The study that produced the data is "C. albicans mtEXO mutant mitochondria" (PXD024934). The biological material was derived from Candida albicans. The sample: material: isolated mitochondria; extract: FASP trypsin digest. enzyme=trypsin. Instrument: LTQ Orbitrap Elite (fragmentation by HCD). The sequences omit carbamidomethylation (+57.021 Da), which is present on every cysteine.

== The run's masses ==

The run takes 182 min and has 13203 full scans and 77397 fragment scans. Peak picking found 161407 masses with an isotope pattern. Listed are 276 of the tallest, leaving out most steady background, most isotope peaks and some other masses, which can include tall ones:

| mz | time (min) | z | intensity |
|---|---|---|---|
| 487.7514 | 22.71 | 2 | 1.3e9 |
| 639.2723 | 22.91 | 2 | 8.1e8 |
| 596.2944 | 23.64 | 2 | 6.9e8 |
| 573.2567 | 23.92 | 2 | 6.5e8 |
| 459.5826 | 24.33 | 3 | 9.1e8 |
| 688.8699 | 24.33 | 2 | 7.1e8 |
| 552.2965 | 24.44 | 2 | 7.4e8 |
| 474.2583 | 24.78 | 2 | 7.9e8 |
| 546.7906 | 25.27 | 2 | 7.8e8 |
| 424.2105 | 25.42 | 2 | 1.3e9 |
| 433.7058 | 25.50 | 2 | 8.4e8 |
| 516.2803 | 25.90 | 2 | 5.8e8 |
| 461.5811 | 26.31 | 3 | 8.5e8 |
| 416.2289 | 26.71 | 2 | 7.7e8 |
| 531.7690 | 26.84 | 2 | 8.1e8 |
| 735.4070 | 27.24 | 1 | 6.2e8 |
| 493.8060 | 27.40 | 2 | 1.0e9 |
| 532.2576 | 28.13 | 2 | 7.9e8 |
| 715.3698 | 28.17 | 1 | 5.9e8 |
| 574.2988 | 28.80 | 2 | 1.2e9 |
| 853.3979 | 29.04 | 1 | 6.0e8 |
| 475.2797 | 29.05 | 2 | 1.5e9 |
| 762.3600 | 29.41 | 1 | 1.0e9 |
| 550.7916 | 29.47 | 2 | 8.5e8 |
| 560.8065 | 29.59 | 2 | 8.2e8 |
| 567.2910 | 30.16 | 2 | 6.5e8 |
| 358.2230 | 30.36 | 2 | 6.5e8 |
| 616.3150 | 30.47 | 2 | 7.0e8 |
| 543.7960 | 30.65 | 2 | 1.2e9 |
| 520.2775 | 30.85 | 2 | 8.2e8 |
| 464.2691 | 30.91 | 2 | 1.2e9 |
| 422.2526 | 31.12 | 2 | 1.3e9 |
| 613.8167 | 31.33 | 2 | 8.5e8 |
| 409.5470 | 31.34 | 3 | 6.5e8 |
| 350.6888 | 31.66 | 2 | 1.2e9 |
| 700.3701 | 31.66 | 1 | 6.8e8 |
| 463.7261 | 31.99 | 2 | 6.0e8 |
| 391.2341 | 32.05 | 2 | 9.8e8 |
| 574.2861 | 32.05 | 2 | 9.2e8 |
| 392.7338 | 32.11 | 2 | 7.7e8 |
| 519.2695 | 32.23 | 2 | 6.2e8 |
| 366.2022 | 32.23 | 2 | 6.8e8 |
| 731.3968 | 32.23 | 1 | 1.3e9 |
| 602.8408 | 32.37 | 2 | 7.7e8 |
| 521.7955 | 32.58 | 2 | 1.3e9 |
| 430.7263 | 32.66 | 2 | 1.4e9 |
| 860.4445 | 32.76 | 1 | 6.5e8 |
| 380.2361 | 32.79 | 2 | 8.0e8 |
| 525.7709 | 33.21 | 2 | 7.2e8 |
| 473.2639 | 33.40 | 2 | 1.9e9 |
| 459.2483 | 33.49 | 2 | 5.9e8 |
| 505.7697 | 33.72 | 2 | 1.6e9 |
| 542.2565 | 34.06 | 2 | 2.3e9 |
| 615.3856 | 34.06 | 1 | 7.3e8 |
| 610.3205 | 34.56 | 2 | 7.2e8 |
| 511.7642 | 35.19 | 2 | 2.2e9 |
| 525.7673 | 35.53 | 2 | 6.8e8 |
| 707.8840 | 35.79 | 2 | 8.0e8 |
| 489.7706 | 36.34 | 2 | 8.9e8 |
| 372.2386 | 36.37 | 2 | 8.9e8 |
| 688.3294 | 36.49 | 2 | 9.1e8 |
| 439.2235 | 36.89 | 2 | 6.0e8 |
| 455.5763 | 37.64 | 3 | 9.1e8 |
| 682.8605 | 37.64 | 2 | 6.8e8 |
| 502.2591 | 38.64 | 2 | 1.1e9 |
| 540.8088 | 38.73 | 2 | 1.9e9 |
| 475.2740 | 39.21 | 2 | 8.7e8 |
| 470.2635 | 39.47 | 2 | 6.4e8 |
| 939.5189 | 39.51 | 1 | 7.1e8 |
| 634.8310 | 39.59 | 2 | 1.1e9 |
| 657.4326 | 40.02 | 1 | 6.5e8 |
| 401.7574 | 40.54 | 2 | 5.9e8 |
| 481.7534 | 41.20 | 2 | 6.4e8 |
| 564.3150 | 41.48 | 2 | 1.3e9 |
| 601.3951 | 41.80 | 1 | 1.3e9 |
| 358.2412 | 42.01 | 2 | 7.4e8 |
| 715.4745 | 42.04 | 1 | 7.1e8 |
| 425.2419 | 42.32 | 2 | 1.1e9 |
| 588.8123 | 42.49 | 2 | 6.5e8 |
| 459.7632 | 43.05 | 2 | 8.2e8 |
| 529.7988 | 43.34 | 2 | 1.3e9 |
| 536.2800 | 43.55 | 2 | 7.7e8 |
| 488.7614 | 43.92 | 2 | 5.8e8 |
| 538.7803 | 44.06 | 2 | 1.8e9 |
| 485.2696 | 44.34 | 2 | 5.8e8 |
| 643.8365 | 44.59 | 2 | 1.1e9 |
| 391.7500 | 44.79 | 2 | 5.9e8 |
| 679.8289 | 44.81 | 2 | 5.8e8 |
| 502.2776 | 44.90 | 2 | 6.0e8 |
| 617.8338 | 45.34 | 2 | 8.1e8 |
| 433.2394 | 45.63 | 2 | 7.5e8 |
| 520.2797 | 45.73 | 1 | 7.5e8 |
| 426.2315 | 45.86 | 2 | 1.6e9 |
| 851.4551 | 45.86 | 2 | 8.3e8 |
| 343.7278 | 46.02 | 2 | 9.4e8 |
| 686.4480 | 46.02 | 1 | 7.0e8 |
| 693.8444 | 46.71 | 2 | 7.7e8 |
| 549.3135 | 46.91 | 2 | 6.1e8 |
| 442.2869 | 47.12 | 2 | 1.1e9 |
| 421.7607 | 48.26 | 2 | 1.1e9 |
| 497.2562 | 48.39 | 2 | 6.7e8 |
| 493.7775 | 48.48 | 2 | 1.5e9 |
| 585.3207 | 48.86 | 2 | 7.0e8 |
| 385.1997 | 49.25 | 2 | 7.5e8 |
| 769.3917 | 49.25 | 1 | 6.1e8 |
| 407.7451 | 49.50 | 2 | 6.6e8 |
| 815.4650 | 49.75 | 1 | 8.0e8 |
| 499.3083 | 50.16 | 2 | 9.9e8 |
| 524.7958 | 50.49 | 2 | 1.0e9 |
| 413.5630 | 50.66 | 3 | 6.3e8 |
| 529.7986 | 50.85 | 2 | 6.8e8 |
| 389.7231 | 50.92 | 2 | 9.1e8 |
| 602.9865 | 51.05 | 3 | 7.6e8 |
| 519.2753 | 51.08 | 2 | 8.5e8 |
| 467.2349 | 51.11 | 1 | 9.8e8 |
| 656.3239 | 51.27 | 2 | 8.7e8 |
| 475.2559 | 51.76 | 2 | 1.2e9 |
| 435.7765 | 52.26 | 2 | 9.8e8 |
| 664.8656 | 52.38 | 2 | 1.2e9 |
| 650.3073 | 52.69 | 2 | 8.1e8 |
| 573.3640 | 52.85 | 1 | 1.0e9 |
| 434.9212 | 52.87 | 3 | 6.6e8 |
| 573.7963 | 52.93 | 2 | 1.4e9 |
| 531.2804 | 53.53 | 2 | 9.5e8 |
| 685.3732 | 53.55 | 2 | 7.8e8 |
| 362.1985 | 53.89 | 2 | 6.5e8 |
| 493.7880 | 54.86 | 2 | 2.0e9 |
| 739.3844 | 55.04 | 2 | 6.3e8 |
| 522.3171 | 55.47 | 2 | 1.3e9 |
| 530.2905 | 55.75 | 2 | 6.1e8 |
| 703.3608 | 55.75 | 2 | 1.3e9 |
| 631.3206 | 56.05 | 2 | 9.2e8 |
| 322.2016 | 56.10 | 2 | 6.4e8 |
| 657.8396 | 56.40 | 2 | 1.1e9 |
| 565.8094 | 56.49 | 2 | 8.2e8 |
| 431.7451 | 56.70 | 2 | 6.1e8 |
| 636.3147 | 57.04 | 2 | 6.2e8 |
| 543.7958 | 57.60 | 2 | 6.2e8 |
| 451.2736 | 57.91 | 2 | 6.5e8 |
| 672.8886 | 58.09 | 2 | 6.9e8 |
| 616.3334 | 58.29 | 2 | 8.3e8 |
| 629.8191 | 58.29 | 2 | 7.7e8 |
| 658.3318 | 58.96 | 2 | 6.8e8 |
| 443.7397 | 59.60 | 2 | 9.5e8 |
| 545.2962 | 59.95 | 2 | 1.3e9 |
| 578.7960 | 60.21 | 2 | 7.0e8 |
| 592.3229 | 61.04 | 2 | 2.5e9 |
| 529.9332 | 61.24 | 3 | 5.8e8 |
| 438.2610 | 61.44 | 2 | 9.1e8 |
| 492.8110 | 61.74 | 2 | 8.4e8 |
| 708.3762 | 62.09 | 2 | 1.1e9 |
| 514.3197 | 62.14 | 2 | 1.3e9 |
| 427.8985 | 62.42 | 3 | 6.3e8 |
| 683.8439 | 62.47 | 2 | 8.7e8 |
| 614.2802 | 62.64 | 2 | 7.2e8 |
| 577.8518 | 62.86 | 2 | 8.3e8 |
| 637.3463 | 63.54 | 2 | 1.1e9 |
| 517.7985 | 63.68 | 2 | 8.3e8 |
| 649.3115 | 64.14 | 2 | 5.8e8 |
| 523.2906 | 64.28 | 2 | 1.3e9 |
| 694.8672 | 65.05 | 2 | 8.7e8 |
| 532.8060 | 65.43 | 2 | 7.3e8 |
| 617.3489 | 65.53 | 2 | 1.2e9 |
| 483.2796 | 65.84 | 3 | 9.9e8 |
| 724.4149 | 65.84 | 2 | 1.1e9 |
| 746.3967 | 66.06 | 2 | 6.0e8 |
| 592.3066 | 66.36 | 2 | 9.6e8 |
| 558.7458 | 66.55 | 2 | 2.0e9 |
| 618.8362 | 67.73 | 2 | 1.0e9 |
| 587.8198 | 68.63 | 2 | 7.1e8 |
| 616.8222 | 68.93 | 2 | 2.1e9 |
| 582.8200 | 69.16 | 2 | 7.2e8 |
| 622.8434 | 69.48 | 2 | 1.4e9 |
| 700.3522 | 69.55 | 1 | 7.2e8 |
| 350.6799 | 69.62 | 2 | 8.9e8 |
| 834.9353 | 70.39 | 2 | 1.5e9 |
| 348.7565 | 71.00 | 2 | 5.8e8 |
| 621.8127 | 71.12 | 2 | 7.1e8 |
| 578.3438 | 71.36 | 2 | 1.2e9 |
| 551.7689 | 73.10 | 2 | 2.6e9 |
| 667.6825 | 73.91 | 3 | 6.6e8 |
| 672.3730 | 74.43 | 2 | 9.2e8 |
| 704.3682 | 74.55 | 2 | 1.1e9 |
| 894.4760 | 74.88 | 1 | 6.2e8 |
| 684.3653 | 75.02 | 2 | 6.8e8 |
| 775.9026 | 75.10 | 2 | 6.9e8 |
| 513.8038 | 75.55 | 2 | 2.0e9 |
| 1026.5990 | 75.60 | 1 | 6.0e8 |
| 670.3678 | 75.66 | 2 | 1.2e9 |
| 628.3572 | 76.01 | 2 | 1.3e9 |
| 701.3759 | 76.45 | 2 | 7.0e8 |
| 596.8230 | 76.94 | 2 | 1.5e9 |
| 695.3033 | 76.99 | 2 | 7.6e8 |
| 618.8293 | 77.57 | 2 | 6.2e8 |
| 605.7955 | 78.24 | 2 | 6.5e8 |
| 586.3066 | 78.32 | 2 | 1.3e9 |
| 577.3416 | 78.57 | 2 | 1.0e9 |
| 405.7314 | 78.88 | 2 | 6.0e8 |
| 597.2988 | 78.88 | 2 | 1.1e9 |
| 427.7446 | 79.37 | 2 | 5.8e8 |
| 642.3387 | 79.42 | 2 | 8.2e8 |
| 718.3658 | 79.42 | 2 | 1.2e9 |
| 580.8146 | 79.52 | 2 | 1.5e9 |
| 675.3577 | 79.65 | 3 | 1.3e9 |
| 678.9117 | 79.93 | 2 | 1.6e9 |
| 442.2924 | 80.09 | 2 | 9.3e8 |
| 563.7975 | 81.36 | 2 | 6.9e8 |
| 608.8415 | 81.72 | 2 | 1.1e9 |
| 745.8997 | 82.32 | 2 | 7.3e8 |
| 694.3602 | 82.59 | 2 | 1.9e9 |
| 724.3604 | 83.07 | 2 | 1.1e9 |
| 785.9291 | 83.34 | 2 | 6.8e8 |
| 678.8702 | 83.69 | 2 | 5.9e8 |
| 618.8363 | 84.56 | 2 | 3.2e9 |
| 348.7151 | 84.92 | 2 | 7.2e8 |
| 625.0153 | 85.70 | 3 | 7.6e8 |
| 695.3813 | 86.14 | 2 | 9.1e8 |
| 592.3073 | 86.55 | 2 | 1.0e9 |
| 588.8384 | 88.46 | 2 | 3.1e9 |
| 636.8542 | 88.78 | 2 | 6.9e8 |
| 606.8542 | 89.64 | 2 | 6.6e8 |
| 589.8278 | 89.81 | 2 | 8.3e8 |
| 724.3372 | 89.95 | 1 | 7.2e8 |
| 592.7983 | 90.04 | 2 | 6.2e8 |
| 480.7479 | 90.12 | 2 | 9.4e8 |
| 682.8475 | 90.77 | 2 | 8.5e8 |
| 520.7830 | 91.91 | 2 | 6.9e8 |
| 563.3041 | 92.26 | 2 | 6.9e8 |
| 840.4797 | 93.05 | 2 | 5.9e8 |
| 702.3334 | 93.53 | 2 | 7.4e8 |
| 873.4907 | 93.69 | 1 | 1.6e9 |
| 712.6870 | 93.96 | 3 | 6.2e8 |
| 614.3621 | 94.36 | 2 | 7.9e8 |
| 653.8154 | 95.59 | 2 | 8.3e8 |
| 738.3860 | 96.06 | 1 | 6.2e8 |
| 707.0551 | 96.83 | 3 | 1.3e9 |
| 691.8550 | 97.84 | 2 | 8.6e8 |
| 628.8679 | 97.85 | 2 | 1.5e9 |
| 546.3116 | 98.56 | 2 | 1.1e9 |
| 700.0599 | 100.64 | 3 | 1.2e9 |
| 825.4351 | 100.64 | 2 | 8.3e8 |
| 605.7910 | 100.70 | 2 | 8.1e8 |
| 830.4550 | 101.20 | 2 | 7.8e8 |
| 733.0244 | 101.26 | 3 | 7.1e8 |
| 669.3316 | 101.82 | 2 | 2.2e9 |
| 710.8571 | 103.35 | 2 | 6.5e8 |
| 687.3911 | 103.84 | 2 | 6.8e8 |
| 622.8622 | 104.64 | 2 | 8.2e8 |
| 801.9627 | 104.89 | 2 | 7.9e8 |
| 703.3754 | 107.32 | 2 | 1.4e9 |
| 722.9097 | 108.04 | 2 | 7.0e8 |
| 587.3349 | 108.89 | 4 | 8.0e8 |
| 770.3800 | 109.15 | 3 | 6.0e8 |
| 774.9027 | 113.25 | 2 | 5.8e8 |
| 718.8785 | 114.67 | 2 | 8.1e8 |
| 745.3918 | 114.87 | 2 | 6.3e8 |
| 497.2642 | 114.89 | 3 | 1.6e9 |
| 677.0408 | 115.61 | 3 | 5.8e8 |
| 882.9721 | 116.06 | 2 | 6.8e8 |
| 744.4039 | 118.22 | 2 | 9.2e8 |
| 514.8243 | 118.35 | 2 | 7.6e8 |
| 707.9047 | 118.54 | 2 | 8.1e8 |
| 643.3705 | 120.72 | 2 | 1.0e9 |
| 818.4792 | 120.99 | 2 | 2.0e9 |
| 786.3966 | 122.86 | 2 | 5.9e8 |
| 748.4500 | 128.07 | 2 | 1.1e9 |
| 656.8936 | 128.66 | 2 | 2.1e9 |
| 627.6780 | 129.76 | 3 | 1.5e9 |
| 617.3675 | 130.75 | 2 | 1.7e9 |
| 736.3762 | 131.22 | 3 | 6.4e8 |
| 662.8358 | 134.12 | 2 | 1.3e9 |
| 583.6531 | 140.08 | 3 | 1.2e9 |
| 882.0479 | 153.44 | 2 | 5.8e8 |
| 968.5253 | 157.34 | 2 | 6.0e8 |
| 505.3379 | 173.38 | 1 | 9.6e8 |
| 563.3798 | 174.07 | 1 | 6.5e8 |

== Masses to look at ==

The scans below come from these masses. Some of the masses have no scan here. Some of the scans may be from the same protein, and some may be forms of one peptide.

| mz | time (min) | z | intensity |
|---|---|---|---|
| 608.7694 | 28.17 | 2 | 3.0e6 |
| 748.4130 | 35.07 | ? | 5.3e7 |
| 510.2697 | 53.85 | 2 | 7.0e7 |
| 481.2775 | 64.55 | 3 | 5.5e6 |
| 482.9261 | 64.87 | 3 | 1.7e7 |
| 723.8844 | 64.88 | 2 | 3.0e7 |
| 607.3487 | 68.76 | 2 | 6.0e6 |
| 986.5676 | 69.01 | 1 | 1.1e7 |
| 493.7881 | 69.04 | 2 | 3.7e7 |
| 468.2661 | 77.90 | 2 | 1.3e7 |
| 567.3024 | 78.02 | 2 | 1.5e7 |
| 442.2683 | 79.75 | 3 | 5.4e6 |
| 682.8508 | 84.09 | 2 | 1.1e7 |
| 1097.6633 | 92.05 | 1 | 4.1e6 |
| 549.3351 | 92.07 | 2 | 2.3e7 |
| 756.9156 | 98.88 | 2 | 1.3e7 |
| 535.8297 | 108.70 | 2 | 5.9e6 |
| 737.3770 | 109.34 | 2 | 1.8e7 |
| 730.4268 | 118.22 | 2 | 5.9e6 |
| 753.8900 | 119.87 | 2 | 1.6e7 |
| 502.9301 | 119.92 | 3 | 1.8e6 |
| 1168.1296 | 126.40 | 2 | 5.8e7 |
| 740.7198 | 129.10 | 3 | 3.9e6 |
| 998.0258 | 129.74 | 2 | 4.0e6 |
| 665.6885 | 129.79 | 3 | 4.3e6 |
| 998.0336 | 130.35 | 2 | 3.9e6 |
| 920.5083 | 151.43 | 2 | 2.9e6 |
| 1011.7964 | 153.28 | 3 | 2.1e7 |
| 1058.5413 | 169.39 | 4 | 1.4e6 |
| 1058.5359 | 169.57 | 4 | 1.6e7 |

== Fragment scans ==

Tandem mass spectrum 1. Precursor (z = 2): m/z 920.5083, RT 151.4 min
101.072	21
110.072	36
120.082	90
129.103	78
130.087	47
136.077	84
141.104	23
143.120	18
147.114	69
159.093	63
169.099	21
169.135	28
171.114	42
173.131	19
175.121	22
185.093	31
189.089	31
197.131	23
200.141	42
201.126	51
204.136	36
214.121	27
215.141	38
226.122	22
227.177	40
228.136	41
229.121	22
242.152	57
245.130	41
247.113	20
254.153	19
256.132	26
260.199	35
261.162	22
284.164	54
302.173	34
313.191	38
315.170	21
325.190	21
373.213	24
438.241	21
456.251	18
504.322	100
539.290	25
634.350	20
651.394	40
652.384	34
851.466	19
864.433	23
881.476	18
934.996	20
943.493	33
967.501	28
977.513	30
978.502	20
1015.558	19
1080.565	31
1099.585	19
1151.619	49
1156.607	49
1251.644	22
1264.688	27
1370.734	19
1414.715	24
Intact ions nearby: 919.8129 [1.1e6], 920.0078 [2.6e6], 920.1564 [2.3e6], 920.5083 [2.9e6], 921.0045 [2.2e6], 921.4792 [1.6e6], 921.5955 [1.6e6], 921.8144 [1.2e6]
Assignment: TSIATTLALNSDFPFIK selected as M+1 (prob. 99%)
What each peak is:
y4+	504.322
imm(F)	120.082
y1-H2O+	129.103
y1+	147.114
b3-H2O+	284.164
y10+	1151.619
y1-NH3+	130.087
y5+	651.394
y2+	260.199
b3+	302.173
b2+	189.089
y8+	967.501
b4+	373.213
internal LNS	315.170
b5-H2O+	456.251

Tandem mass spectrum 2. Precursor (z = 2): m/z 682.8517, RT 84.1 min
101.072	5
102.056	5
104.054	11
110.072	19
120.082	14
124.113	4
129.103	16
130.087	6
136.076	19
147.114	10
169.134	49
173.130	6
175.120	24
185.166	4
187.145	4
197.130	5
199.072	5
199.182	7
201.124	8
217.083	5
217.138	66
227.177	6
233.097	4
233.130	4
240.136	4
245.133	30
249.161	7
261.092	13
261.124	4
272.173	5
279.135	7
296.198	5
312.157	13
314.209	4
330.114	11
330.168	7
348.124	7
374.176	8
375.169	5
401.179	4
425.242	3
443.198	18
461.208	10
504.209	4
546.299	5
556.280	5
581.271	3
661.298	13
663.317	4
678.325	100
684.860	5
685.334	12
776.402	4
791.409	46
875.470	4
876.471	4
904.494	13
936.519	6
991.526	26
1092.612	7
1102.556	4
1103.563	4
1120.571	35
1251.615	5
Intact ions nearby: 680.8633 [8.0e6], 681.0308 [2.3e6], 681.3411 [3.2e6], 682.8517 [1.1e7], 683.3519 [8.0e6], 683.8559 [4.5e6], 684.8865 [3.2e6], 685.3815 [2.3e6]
Assignment: IMESIIPYNER (prob. 99%)
What each peak is:
y5+	678.325
a2+	217.138
y6+	791.409
y9+	1120.571
b2+	245.133
y8+	991.526
y1+	175.120
imm(Y)	136.076
b4-H2O+	443.198
internal ESI-H2O	312.157
internal ME	261.092
y7+	904.494
y5-NH3+	661.298
internal MES-H2O	330.114
imm(M)	104.054
b4+	461.208
internal SI	201.124
b3+	374.176
internal MES	348.124
internal ESI	330.168
internal II-CO	199.182
internal SI-CO	173.130
internal II	227.177
y10+	1251.615
internal SII-H2O	296.198
imm(E)	102.056
internal ES-H2O	199.072
internal ES	217.083
b5-H2O+	556.280
internal PYN	375.169
internal PY	261.124
y3-NH3+	401.179
internal PY-CO	233.130
y9-H2O+ 13C	1103.563
y9-H2O+	1102.556
internal SII	314.209
internal ME-CO	233.097
internal PYNE	504.209
y4+	581.271

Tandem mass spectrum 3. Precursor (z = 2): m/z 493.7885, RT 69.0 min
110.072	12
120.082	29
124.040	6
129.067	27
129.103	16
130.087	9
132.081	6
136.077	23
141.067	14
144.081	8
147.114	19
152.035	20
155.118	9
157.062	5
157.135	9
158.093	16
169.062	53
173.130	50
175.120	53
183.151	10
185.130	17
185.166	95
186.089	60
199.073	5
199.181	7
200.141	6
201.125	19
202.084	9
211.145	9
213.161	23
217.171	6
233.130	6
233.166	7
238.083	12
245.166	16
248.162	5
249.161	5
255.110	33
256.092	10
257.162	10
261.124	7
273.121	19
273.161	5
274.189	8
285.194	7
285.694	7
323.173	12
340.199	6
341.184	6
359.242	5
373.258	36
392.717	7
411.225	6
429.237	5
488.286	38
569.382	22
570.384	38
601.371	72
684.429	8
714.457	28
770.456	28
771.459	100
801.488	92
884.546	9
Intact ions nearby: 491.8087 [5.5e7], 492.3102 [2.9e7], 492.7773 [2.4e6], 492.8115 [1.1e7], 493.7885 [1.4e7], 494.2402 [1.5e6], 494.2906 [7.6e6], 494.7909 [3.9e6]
Assignment: GQSIIDVVR (prob. 99%)
What each peak is:
y7+	801.488
y5+	601.371
b2+	186.089
y1+	175.120
b2-NH3+	169.062
y4+	488.286
y3+	373.258
b3-H2O+	255.110
y6+	714.457
b3+	273.121
a2+	158.093
y2-NH3+	257.162
b3-NH3+	256.092
y2+	274.189
internal SIID	429.237

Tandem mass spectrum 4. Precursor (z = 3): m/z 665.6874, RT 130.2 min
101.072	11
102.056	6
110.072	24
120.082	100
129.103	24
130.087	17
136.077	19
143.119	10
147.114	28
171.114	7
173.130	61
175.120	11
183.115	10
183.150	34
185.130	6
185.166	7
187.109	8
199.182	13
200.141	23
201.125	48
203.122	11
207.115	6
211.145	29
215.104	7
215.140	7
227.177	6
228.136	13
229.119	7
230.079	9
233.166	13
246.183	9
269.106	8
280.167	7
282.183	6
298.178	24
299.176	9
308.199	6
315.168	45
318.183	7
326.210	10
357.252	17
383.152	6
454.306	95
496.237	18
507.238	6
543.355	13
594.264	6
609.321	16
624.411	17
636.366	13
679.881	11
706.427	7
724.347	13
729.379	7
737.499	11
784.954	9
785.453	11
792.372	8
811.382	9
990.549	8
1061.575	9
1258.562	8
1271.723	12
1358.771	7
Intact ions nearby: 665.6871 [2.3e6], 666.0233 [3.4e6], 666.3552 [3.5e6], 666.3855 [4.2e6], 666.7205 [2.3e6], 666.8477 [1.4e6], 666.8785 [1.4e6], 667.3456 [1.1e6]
Assignment: HMNLIDSFNDAIAVPPIK (prob. 99%)
What each peak is:
imm(F)	120.082
y4+	454.306
internal ID-CO	201.125
internal PI-CO	183.150
internal PI	211.145
y1+	147.114
imm(H)	110.072
y1-H2O+	129.103
internal NL-CO	200.141
b4+	496.237
y1-NH3+	130.087
y3+	357.252
y6+	624.411
b5+	609.321
b6+	724.347
internal NL	228.136
internal LI-CO	199.182
y7+	737.499
internal AV-CO	143.119
b7+	811.382
internal ND	230.079
b2+	269.106
b11+	1258.562
internal ID	229.119
internal AV	171.114
internal LI	227.177
b3+	383.152
b10++	594.264
internal AI	185.130
internal PPI	308.199

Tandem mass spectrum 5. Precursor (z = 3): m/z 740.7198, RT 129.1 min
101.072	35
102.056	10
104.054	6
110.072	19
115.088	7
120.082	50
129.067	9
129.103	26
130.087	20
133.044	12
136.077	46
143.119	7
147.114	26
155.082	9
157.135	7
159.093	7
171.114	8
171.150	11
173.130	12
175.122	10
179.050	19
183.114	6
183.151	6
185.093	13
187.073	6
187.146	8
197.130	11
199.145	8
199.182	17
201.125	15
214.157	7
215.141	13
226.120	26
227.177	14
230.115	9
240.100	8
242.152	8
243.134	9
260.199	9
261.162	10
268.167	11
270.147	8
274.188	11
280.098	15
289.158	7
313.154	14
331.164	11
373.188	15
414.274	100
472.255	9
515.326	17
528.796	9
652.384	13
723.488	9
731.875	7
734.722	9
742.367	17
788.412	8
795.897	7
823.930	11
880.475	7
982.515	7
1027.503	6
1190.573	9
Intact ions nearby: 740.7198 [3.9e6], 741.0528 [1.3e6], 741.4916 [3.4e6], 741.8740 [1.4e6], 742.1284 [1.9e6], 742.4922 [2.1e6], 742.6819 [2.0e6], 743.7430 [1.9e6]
Assignment: QQGFLALFSGDTGEIRPEVR (prob. 85%)
What each peak is:
imm(F)	120.082
a1+	101.072
y15++	823.930
y2+	274.188
y1+	175.122
imm(E)	102.056
y9++	528.796
prec-H2O+++	734.722
b2-NH3+	240.100
y14++	788.412
y16++	880.475
y13++	731.875
y18++	982.515

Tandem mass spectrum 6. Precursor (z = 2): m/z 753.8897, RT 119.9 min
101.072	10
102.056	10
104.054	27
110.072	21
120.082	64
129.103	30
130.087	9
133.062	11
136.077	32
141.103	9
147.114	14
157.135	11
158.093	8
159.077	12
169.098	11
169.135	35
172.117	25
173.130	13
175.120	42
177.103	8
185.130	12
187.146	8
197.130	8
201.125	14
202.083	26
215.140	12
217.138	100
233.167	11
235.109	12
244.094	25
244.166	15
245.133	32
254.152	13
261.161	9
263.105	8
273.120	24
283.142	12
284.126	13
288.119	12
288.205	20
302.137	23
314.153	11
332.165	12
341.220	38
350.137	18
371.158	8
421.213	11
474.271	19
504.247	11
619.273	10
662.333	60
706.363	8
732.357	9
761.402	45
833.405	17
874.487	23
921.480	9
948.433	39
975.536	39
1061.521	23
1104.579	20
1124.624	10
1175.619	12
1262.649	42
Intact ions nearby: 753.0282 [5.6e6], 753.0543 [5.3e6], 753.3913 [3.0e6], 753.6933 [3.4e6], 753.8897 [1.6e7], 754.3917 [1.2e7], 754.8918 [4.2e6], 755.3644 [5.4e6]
Assignment: MLSAETLVGMGELR (prob. 99%)
What each peak is:
a2+	217.138
y6+	662.333
y7+	761.402
y12+	1262.649
y1+	175.120
y9+	975.536
b2+	245.133
imm(M)	104.054
y8+	874.487
internal AET	302.137
y10+	1104.579
y2+	288.205
y4+	474.271
internal AET-H2O	284.126
y11+	1175.619
b3+	332.165
internal SAE	288.119
b3-H2O+	314.153
imm(E)	102.056
y1-NH3+	158.093

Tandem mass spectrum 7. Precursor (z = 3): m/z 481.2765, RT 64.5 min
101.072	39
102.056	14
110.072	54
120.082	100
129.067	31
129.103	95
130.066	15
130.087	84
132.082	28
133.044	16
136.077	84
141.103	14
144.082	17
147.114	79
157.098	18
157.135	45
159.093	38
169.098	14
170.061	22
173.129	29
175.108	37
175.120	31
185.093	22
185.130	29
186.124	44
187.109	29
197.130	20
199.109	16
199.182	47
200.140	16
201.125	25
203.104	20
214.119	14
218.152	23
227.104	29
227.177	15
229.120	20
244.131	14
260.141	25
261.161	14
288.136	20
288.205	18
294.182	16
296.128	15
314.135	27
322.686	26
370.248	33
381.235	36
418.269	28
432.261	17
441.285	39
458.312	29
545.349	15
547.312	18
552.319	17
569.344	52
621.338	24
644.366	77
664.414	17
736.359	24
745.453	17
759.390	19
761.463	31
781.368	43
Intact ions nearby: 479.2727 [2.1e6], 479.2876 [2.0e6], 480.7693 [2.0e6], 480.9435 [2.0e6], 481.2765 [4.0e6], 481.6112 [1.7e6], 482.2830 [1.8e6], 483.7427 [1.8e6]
Assignment: KGALAQIDPESIAK selected as M+1 (prob. 99%)
What each peak is:
b3-H2O++	120.082
y1-H2O+	129.103
y1-NH3+	130.087
y1+	147.114
y6+	644.366
b6+	569.344
b2+	186.124
b5+	441.285
imm(Q)	101.072
b4+	370.248
y4+	418.269
internal PES	314.135
y6++	322.686
y2-NH3+	201.125
y2+	218.152
y7+	759.390
y5+	547.312
b6-NH3+	552.319
b7-H2O+	664.414
y2-H2O+	200.140
internal PES-H2O	296.128
imm(E)	102.056
b2-NH3+	169.098

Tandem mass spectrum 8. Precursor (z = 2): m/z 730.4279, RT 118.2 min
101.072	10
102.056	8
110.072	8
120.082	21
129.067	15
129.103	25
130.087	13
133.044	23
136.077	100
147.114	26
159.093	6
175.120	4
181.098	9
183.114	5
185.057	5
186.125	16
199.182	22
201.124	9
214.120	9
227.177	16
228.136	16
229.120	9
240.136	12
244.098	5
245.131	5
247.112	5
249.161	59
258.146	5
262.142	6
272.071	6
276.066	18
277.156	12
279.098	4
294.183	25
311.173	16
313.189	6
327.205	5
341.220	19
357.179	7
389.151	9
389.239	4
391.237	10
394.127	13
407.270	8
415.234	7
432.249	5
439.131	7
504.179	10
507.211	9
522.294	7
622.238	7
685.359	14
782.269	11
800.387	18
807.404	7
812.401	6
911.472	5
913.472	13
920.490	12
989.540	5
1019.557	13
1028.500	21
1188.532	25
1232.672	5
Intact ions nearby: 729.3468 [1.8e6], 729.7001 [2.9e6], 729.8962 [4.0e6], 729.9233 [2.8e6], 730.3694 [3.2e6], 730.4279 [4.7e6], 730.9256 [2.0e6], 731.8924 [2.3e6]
Assignment: LLNVVLNNFAVDK selected as M+1 (prob. 99%)
What each peak is:
y1+	147.114
y1-H2O+	129.103
a2+	199.182
imm(F)	120.082
b3+	341.220
b2+	227.177
y9+	1019.557
y1-NH3+	130.087
y8+	920.490
y7+	807.404
y2+	262.142
y11+	1232.672
y4+	432.249

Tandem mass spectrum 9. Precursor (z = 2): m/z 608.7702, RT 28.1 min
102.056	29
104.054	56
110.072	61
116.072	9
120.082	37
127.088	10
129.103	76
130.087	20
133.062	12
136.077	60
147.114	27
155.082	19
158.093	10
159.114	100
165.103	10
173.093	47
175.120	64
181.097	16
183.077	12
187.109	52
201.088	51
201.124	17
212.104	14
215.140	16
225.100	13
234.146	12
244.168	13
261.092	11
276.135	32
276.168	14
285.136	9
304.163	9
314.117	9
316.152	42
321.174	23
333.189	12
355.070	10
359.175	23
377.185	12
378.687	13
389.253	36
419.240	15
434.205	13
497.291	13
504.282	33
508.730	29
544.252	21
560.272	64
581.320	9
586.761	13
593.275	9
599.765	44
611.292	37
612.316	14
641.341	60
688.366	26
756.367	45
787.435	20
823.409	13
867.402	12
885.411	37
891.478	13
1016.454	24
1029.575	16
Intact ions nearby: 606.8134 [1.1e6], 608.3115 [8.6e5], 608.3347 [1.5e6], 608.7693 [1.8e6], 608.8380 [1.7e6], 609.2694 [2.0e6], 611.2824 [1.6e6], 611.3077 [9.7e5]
Assignment: EAMEDHDLTR (prob. 99%)
What each peak is:
y1+	175.120
imm(H)	110.072
y5+	641.341
imm(M)	104.054
b2+	201.088
a2+	173.093
y6+	756.367
prec-H2O++	599.765
y7+	885.411
y3+	389.253
y4+	504.282
a1+	102.056
y8++	508.730
y8+	1016.454
y5++	321.174
y9++	544.252
internal LT	215.140
y2+	276.168
y7-H2O++	434.205
y6++	378.687
b2-H2O+	183.077
y7-H2O+	867.402
internal ME	261.092
y1-NH3+	158.093
b3-H2O+	314.117
Likely also present: SVEIVKPDNSK, charge 2, m/z 608.34; its peaks: y1+ 147.114, b2+ 187.109, y2+ 234.146, b3+ 316.152, y5+ 560.272, y6+ 688.366, y7+ 787.435

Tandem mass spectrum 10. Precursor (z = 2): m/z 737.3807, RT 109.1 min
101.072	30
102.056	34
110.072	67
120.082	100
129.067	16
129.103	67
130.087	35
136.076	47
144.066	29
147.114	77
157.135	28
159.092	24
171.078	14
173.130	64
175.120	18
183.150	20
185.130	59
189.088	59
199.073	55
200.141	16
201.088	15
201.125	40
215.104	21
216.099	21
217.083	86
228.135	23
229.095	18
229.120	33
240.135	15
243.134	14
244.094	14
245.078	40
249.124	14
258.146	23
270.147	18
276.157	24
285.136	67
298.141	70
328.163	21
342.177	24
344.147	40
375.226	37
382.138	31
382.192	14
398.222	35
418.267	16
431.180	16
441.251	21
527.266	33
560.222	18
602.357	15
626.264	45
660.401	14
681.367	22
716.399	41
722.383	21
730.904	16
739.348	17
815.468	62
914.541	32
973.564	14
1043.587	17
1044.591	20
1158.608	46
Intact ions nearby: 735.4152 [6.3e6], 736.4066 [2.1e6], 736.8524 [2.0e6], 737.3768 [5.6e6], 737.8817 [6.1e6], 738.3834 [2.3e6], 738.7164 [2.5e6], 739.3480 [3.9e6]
Assignment: DTVDEVVNNIVEK (prob. 99%)
What each peak is:
b2+	217.083
y1+	147.114
b3-H2O+	298.141
y1-H2O+	129.103
y7+	815.468
a2+	189.088
b2-H2O+	199.073
y10+	1158.608
y6+	716.399
internal VDE	344.147
y3+	375.226
y1-NH3+	130.087
imm(E)	102.056
y8+	914.541
y2+	276.157
internal NNI	342.177
y2-H2O+	258.146
internal VNNI	441.251
internal VNN	328.163
y9+ 13C	1044.591
b5+	560.222
y9+	1043.587
b4+	431.180
y5+	602.357

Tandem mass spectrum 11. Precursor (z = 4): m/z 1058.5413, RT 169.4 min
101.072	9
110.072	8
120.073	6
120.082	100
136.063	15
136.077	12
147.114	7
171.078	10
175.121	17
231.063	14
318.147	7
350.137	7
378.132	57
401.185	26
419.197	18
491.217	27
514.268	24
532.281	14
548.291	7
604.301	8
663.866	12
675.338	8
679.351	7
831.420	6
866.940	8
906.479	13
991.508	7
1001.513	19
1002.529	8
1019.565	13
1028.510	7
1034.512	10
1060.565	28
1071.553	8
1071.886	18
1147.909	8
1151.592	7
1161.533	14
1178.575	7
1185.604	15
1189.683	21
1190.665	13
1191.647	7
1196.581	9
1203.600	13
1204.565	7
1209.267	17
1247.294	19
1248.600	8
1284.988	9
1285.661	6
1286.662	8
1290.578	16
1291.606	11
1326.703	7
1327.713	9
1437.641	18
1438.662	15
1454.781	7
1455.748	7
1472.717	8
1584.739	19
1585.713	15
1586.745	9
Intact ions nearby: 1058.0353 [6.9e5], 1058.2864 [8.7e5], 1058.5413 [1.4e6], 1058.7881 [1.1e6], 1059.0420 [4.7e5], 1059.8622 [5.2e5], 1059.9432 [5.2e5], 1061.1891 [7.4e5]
Assignment: DDFLLALNDIRPAFGTDEEDLSQQAQHGIIQFNQTIR selected as M+2 (prob. 55%); DDFLLALNDIRPAFGTDEEDLSQQAQ[Deamidated]HGIIQFNQTIR selected as M+1 (prob. 15%); DDFLLALN[Deamidated]DIRPAFGTDEEDLSQQAQHGIIQFNQTIR selected as M+1 (prob. 10%); DDFLLALNDIRPAFGTDEEDLSQ[Deamidated]QAQHGIIQFNQTIR selected as M+1 (prob. 5%)
The extra dalton could be deamidation or an isotope peak.
What each peak is, assuming the first:
imm(F)	120.082
b3+	378.132
b4+	491.217
y10+	1189.683
y28+++ 13C	1071.886
y1+	175.121
y32+++	1209.267
y31+++	1185.604
b2+	231.063
y7+	906.479
y8+	1019.565
y11++	663.866
y11+ 13C	1327.713
imm(Q)	101.072
y8-NH3+	1002.529
b5+	604.301
b11+	1286.662
b6+	675.338
y28+++	1071.553
imm(H)	110.072
y30+++	1147.909
b13+	1454.781
y11+	1326.703
a3+	350.137

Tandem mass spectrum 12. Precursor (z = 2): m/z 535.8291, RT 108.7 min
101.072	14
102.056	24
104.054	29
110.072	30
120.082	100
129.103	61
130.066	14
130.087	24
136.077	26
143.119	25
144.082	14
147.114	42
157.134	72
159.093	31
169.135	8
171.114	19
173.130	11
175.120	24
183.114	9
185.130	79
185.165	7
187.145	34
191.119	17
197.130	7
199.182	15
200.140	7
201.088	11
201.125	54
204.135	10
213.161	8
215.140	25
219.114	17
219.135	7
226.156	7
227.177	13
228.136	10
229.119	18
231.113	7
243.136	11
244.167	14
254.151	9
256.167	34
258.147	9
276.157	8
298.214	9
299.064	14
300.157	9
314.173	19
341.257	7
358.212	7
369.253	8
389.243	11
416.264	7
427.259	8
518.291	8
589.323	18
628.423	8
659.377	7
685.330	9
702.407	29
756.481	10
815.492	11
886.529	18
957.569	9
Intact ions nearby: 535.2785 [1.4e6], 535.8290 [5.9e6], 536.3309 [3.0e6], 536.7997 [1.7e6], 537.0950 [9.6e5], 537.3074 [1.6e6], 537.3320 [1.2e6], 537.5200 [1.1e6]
Assignment: LAAILAELEK (prob. 99%)
What each peak is:
b2+	185.130
a2+	157.134
y1-H2O+	129.103
y1+	147.114
b3+	256.167
y6+	702.407
imm(E)	102.056
y1-NH3+	130.087
internal LAE	314.173
y5+	589.323
y8+	886.529
y7+	815.492
y3+	389.243
y9+	957.569
y2-H2O+	258.147
internal AIL	298.214
b4+	369.253
y2+	276.157
internal ILAE	427.259
a4+	341.257

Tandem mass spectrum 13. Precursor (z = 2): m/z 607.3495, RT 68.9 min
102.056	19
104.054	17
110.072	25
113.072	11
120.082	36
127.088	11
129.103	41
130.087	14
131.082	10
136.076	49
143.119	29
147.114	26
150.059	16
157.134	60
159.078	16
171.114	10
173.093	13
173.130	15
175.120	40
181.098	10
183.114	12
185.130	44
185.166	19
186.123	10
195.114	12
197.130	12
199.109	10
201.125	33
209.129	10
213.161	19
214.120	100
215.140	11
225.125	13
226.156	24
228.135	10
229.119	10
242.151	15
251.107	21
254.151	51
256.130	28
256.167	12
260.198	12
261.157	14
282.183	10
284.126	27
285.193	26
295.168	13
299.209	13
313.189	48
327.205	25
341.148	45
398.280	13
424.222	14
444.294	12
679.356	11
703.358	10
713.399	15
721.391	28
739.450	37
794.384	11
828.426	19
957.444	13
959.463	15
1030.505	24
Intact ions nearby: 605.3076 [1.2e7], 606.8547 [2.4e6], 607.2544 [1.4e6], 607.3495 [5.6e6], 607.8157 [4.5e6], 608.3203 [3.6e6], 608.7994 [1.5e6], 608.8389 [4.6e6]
Assignment: not identified

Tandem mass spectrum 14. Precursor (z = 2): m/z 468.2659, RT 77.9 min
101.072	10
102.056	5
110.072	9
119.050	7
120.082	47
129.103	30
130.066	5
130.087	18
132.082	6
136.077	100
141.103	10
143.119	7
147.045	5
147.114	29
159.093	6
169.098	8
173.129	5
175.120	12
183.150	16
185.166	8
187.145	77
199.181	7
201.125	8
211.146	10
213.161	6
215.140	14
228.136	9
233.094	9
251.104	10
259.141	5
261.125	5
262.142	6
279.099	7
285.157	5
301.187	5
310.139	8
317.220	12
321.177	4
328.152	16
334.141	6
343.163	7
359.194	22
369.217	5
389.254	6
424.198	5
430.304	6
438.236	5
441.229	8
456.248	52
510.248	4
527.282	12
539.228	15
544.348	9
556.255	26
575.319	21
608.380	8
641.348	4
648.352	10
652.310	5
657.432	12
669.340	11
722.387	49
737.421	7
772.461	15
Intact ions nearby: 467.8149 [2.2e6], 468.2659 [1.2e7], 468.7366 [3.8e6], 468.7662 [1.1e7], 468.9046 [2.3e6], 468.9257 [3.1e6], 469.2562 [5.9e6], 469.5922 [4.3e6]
Assignment: YDINIGIK (prob. 99%)
What each peak is:
imm(Y)	136.077
internal DINI	456.248
y1-H2O+	129.103
y1+	147.114
y1-NH3+	130.087
y7+	772.461
y3+	317.220
y6+	657.432
a2+	251.104
y5+	544.348
b2+	279.099
internal DIN	343.163
y4+	430.304
internal NIG	285.157

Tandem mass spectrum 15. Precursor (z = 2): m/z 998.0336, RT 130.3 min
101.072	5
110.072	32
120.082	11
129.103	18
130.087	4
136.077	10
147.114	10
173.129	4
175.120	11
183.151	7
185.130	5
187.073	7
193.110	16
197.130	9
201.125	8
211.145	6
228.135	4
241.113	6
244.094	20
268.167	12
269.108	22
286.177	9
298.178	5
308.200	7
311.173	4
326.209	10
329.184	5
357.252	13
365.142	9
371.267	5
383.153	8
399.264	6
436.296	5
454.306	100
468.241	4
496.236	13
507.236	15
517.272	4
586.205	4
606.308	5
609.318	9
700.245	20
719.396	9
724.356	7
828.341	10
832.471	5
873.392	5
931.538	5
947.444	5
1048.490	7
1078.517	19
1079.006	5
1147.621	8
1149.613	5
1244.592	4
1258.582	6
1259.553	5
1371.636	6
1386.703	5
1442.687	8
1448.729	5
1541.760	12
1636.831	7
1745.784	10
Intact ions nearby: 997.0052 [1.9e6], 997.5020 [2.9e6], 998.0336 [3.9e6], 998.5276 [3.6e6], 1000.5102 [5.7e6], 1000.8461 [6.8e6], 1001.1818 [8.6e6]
Same neutral mass as scan 4, in a different charge state and at about the same time. The peaks in common include that scan's b2+, b3+, b4+, b5+, b6+, y1+, y3+ and y4+.
Assignment: HMNLIDSFNDAIAVPPIK (prob. 90%)
What each peak is:
y4+	454.306
imm(H)	110.072
b2+	269.108
y1-H2O+	129.103
y3+	357.252
b4+	496.236
b14+	1541.760
internal AVP	268.167
imm(F)	120.082
y1+	147.114
internal VP	197.130
b3-H2O+	365.142
b5+	609.318
b3+	383.153
b13+	1442.687
internal PI-CO	183.151
b6+	724.356
internal PPI	308.200
a2+	241.113
b12+	1371.636
internal PI	211.145
internal AI	185.130
y4-H2O+	436.296
internal NL	228.135
a4+	468.241
y1-NH3+	130.087
Likely also present: DAGLSTSDVSEVILVGGMSR, charge 2, m/z 997.00; its peaks: y1+ 175.120, b2+ 187.073, b3+ 244.094, y5+ 507.236, y6+ 606.308, y7+ 719.396, y11+ 1147.621, y16+ 1636.831

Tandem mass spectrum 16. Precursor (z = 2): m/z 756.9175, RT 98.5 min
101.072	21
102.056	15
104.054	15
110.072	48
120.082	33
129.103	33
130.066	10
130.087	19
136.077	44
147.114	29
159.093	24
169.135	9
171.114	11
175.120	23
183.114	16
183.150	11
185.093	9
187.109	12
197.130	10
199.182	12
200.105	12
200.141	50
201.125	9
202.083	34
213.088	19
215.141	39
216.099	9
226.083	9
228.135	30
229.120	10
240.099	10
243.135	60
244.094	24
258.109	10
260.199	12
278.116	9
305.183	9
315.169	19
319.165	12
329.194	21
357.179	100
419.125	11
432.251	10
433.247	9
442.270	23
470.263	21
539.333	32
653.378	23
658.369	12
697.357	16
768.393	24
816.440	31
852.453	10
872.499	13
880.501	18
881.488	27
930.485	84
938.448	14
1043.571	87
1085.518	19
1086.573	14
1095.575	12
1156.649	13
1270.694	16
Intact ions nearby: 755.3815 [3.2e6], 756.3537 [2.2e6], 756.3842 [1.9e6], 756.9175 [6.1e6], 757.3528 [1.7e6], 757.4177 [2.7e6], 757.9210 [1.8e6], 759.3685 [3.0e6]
Assignment: IENIINYNPIGPR (prob. 99%)
What each peak is:
b3+	357.179
y9+	1043.571
y8+	930.485
b2+	243.135
internal NI-CO	200.141
imm(Y)	136.077
a2+	215.141
y5+	539.333
y7+	816.440
internal NI	228.135
internal EN	244.094
y6+	653.378
a4+	442.270
y1+	175.120
y3+	329.194
b4+	470.263
y11+	1270.694
imm(E)	102.056
y10+	1156.649
internal IG	171.114
internal EN-CO	216.099
internal EN-H2O	226.083
internal NY	278.116

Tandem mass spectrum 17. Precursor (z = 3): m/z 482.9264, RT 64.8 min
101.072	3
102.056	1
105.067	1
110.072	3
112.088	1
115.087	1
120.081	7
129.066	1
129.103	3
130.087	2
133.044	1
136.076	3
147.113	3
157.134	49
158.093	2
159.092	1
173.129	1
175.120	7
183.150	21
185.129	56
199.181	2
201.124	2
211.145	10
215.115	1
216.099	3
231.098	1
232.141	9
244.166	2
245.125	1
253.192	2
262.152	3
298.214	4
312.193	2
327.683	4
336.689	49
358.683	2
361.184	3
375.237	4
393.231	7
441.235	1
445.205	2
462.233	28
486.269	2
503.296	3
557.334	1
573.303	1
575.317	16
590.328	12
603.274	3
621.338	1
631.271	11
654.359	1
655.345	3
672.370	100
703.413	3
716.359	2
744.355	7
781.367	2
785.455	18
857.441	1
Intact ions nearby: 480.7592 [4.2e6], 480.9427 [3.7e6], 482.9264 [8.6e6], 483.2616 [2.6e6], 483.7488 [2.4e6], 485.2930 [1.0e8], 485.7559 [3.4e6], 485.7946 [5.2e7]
Assignment: SEREEILSQLSR (prob. 90%)
What each peak is:
y5+	590.328
b5+	631.271
b6+	744.355
y1+	175.120
y3+	375.237
y4+	503.296
y2+	262.152
y6+	703.413
a5+	603.274
imm(Q)	101.072
y1-NH3+	158.093
a6+	716.359
y4-NH3+	486.269
y2-NH3+	245.125
imm(E)	102.056
b7+	857.441
imm(R-NH3)	112.088
y5-NH3+	573.303

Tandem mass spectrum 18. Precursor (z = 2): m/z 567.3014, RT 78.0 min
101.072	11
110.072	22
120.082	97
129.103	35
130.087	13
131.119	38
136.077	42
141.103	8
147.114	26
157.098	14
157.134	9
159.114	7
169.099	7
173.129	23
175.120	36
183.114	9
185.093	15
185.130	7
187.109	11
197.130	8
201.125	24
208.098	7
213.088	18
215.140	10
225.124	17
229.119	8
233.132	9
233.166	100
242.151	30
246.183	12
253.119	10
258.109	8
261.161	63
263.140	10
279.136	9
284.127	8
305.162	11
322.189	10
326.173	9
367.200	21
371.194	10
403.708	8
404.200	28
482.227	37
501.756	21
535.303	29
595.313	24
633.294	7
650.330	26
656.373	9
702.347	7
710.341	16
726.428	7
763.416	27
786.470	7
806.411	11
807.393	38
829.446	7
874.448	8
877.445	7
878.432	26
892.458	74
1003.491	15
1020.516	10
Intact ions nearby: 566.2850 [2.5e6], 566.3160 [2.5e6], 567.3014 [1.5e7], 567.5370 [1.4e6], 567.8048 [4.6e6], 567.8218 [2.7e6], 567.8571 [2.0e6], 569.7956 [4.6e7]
Assignment: IQEIDNVFR (prob. 90%)
What each peak is:
imm(F)	120.082
y7+	892.458
y1+	175.120
b2+	242.151
y4+	535.303
y6+	763.416
y5+	650.330
y8-H2O++	501.756
b2-NH3+	225.124
y8-NH3+	1003.491
y2-NH3+	305.162
imm(Q)	101.072
y8+	1020.516
y2+	322.189
b3+	371.194
y7-H2O+	874.448

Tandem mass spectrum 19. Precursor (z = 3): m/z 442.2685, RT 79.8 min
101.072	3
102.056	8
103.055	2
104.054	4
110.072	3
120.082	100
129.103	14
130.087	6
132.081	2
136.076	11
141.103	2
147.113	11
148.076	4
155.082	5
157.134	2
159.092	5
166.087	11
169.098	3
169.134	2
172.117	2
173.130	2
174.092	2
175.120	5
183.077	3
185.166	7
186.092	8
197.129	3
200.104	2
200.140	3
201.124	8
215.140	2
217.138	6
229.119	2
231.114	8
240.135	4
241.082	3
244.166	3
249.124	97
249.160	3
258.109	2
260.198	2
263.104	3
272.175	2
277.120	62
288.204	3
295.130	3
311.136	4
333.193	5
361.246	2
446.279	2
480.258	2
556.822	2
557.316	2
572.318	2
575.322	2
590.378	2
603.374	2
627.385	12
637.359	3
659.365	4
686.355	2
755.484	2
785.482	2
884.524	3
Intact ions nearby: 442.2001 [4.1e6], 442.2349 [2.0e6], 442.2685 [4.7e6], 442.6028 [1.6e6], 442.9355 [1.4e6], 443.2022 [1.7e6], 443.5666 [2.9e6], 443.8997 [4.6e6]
Assignment: IVDIEKPLELR (prob. 90%)
What each peak is:
y5+	627.385
imm(E)	102.056
a2+	185.166
y1+	175.120
y2+	288.204
y7+	884.524
y6+	755.484
y9++	556.822

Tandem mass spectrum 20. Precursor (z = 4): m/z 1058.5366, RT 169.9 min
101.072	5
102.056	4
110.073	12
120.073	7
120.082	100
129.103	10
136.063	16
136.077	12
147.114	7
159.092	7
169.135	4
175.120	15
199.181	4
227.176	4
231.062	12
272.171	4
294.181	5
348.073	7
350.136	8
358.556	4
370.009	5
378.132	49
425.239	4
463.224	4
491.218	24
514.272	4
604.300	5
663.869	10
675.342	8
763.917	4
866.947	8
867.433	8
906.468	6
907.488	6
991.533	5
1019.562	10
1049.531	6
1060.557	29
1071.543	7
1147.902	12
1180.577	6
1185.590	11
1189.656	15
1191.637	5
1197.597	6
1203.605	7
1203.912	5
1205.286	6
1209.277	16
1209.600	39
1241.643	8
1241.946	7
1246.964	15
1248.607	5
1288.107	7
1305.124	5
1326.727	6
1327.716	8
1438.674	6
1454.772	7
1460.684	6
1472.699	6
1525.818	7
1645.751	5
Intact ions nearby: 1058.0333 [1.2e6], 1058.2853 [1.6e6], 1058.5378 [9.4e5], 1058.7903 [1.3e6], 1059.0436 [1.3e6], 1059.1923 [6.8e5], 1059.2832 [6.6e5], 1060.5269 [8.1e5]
Assignment: DDFLLALNDIRPAFGTDEEDLSQQAQHGIIQFNQTIR selected as M+2 (prob. 85%)
What each peak is:
imm(F)	120.082
b3+	378.132
b4+	491.218
y32+++	1209.277
y33+++	1246.964
y1+	175.120
y10+	1189.656
b2+	231.062
y30+++	1147.902
imm(H)	110.073
y31+++	1185.590
y8+	1019.562
y11++	663.869
b6+	675.342
a3+	350.136
y28+++	1071.543
b13+	1454.772
y13+	1525.818
y7+	906.468
y11+	1326.727
imm(Q)	101.072
y17++	991.533
b5+	604.300
internal LL-CO	199.181
internal LL	227.176
imm(E)	102.056

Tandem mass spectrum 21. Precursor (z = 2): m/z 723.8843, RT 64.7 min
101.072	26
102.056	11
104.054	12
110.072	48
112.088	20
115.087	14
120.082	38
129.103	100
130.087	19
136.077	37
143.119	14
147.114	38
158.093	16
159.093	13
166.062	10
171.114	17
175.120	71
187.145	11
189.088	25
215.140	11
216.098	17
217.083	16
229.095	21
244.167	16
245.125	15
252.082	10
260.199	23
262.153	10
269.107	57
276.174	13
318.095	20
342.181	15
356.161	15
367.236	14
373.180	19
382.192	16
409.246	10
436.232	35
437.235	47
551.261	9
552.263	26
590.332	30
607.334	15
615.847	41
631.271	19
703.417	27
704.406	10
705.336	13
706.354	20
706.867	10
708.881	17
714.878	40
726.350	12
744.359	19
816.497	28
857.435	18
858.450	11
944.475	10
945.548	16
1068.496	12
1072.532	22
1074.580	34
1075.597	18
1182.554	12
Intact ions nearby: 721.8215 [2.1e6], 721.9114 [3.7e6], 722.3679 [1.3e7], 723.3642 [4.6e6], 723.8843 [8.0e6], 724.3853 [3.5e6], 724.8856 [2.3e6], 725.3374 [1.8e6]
Same neutral mass as scan 17, in a different charge state and at about the same time. The peaks in common include scan 17's b5+, b6+, b7+, y1+, y2+, y5+ and y6+.
Assignment: SEREEILSQLSR (prob. 99%)
What each peak is:
y1+	175.120
y10++	615.847
prec-H2O++	714.878
y9+	1074.580
y5+	590.332
y7+	816.497
y6+	703.417
imm(Q)	101.072
a2+	189.088
b9+	1072.532
imm(R-NH3)	112.088
b5+	631.271
b6+	744.359
b3+	373.180
b7+	857.435
y8+	945.548
b2+	217.083
y1-NH3+	158.093
y10-NH3++	607.334
b3-NH3+	356.161
y2-NH3+	245.125
b6-H2O+	726.350
imm(E)	102.056
b8+	944.475
y2+	262.153

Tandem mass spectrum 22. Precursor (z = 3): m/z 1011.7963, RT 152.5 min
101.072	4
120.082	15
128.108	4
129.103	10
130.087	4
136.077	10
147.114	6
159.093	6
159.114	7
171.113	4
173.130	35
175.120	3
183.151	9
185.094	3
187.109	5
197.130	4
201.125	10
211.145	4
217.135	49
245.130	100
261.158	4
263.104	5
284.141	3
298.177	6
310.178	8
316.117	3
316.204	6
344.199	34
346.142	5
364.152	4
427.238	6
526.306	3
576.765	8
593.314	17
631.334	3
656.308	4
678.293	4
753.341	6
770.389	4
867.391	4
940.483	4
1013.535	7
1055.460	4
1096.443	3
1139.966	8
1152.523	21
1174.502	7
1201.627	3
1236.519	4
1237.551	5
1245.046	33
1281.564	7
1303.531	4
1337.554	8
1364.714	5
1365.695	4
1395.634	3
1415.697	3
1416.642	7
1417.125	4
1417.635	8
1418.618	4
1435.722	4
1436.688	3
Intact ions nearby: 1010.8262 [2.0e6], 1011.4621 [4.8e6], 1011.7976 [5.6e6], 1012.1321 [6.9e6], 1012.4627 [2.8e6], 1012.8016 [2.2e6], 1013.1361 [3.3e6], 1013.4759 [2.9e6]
Assignment: unidentified

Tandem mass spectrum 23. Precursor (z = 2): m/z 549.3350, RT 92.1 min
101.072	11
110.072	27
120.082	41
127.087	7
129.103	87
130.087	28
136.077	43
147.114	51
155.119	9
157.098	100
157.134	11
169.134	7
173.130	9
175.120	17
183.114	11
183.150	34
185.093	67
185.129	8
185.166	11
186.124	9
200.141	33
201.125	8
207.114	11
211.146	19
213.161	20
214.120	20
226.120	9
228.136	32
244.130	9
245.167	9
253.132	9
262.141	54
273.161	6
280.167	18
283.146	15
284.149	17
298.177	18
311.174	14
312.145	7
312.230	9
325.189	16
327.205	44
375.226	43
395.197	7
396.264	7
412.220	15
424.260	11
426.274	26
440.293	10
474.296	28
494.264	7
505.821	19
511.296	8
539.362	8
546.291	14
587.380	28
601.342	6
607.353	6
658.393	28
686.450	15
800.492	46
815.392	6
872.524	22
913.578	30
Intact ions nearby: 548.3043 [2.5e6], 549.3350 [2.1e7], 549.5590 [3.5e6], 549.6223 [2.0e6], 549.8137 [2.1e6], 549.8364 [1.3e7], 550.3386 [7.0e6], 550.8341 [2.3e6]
Assignment: SPLNVLVIDK (prob. 99%)
What each peak is:
a2+	157.098
y1-H2O+	129.103
b2+	185.093
y2+	262.141
y1+	147.114
y7+	800.492
internal LNV	327.205
y3+	375.226
internal PL-CO	183.150
internal LN-CO	200.141
internal LN	228.136
y8+	913.578
y5+	587.380
y4+	474.296
y1-NH3+	130.087
internal NVLV	426.274
internal NV	214.120
internal VL	213.161
internal PL	211.146
y9++	505.821
b3-H2O+	280.167
b3+	298.177
internal PLN	325.189
b4+	412.220
y6+	686.450
internal VL-CO	185.166
internal PLNV	424.260
internal LNVL	440.293
internal VLV	312.230
internal NV-CO	186.124
y2-H2O+	244.130
b5+	511.296
b4-NH3+	395.197
b5-NH3+	494.264
b6-NH3+	607.353

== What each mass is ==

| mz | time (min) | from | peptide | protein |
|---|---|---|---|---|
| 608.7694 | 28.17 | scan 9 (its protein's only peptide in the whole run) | EAMEDHDLTR | RNA helicase (Q5AJA5) (rests on one peptide) |
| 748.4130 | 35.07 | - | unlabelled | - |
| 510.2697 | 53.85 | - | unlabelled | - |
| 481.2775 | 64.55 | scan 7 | KGALAQIDPESIAK selected as M+1 | SEC18 |
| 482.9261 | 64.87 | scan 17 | SEREEILSQLSR | SEC18 |
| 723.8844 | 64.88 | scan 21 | SEREEILSQLSR | SEC18 |
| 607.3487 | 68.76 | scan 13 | unlabelled | - |
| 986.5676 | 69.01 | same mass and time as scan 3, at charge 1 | GQSIIDVVR | SEC18 |
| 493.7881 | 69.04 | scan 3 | GQSIIDVVR | SEC18 |
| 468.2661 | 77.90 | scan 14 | YDINIGIK | SEC18 |
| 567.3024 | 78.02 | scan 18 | IQEIDNVFR | SEC18 |
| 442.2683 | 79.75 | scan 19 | IVDIEKPLELR | UTP13 |
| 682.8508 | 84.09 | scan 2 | IMESIIPYNER | UTP13 |
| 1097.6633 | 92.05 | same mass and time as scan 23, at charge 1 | SPLNVLVIDK | SEC18 |
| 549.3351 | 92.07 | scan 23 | SPLNVLVIDK | SEC18 |
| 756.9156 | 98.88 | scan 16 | IENIINYNPIGPR | SEC18 |
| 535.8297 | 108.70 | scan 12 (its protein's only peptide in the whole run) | LAAILAELEK | Uncharacterized protein (Q5AHI3) (rests on one peptide) |
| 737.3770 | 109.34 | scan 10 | DTVDEVVNNIVEK | SEC18 |
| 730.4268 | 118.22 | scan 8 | LLNVVLNNFAVDK selected as M+1 | UTP13 |
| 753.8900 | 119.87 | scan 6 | MLSAETLVGMGELR | SEC18 |
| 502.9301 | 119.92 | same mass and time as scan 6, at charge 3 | MLSAETLVGMGELR | SEC18 |
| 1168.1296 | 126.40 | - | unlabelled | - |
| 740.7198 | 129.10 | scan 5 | QQGFLALFSGDTGEIRPEVR | RVB2 |
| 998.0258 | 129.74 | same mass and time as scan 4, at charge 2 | HMNLIDSFNDAIAVPPIK | SEC18 |
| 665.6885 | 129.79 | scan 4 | HMNLIDSFNDAIAVPPIK | SEC18 |
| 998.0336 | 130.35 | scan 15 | HMNLIDSFNDAIAVPPIK | SEC18 |
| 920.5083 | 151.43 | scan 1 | TSIATTLALNSDFPFIK selected as M+1 | SEC18 |
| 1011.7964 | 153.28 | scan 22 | unlabelled | - |
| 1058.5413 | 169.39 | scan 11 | DDFLLALNDIRPAFGTDEEDLSQQAQHGIIQFNQTIR selected as M+2 (uncertain) | SEC18 |
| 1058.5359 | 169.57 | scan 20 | DDFLLALNDIRPAFGTDEEDLSQQAQHGIIQFNQTIR selected as M+2 | SEC18 |

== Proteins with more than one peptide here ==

- Scans 1, 3, 4, 6, 7, 10, 11, 14, 15, 16, 17, 18, 20, 21 and 23: 12 peptides of Vesicular-fusion protein SEC18 (SEC18, P34732). These scans cover residues 517-530, 536-572, 578-586, 607-637, 639-647, 652-674, 711-728, 746-765 and 779-791 of its 794 residues.
- Scans 2, 8 and 19: 3 peptides of Utp13p (UTP13, A0A1D8PNG5). These scans cover residues 365-375, 740-752 and 762-772 of its 799 residues.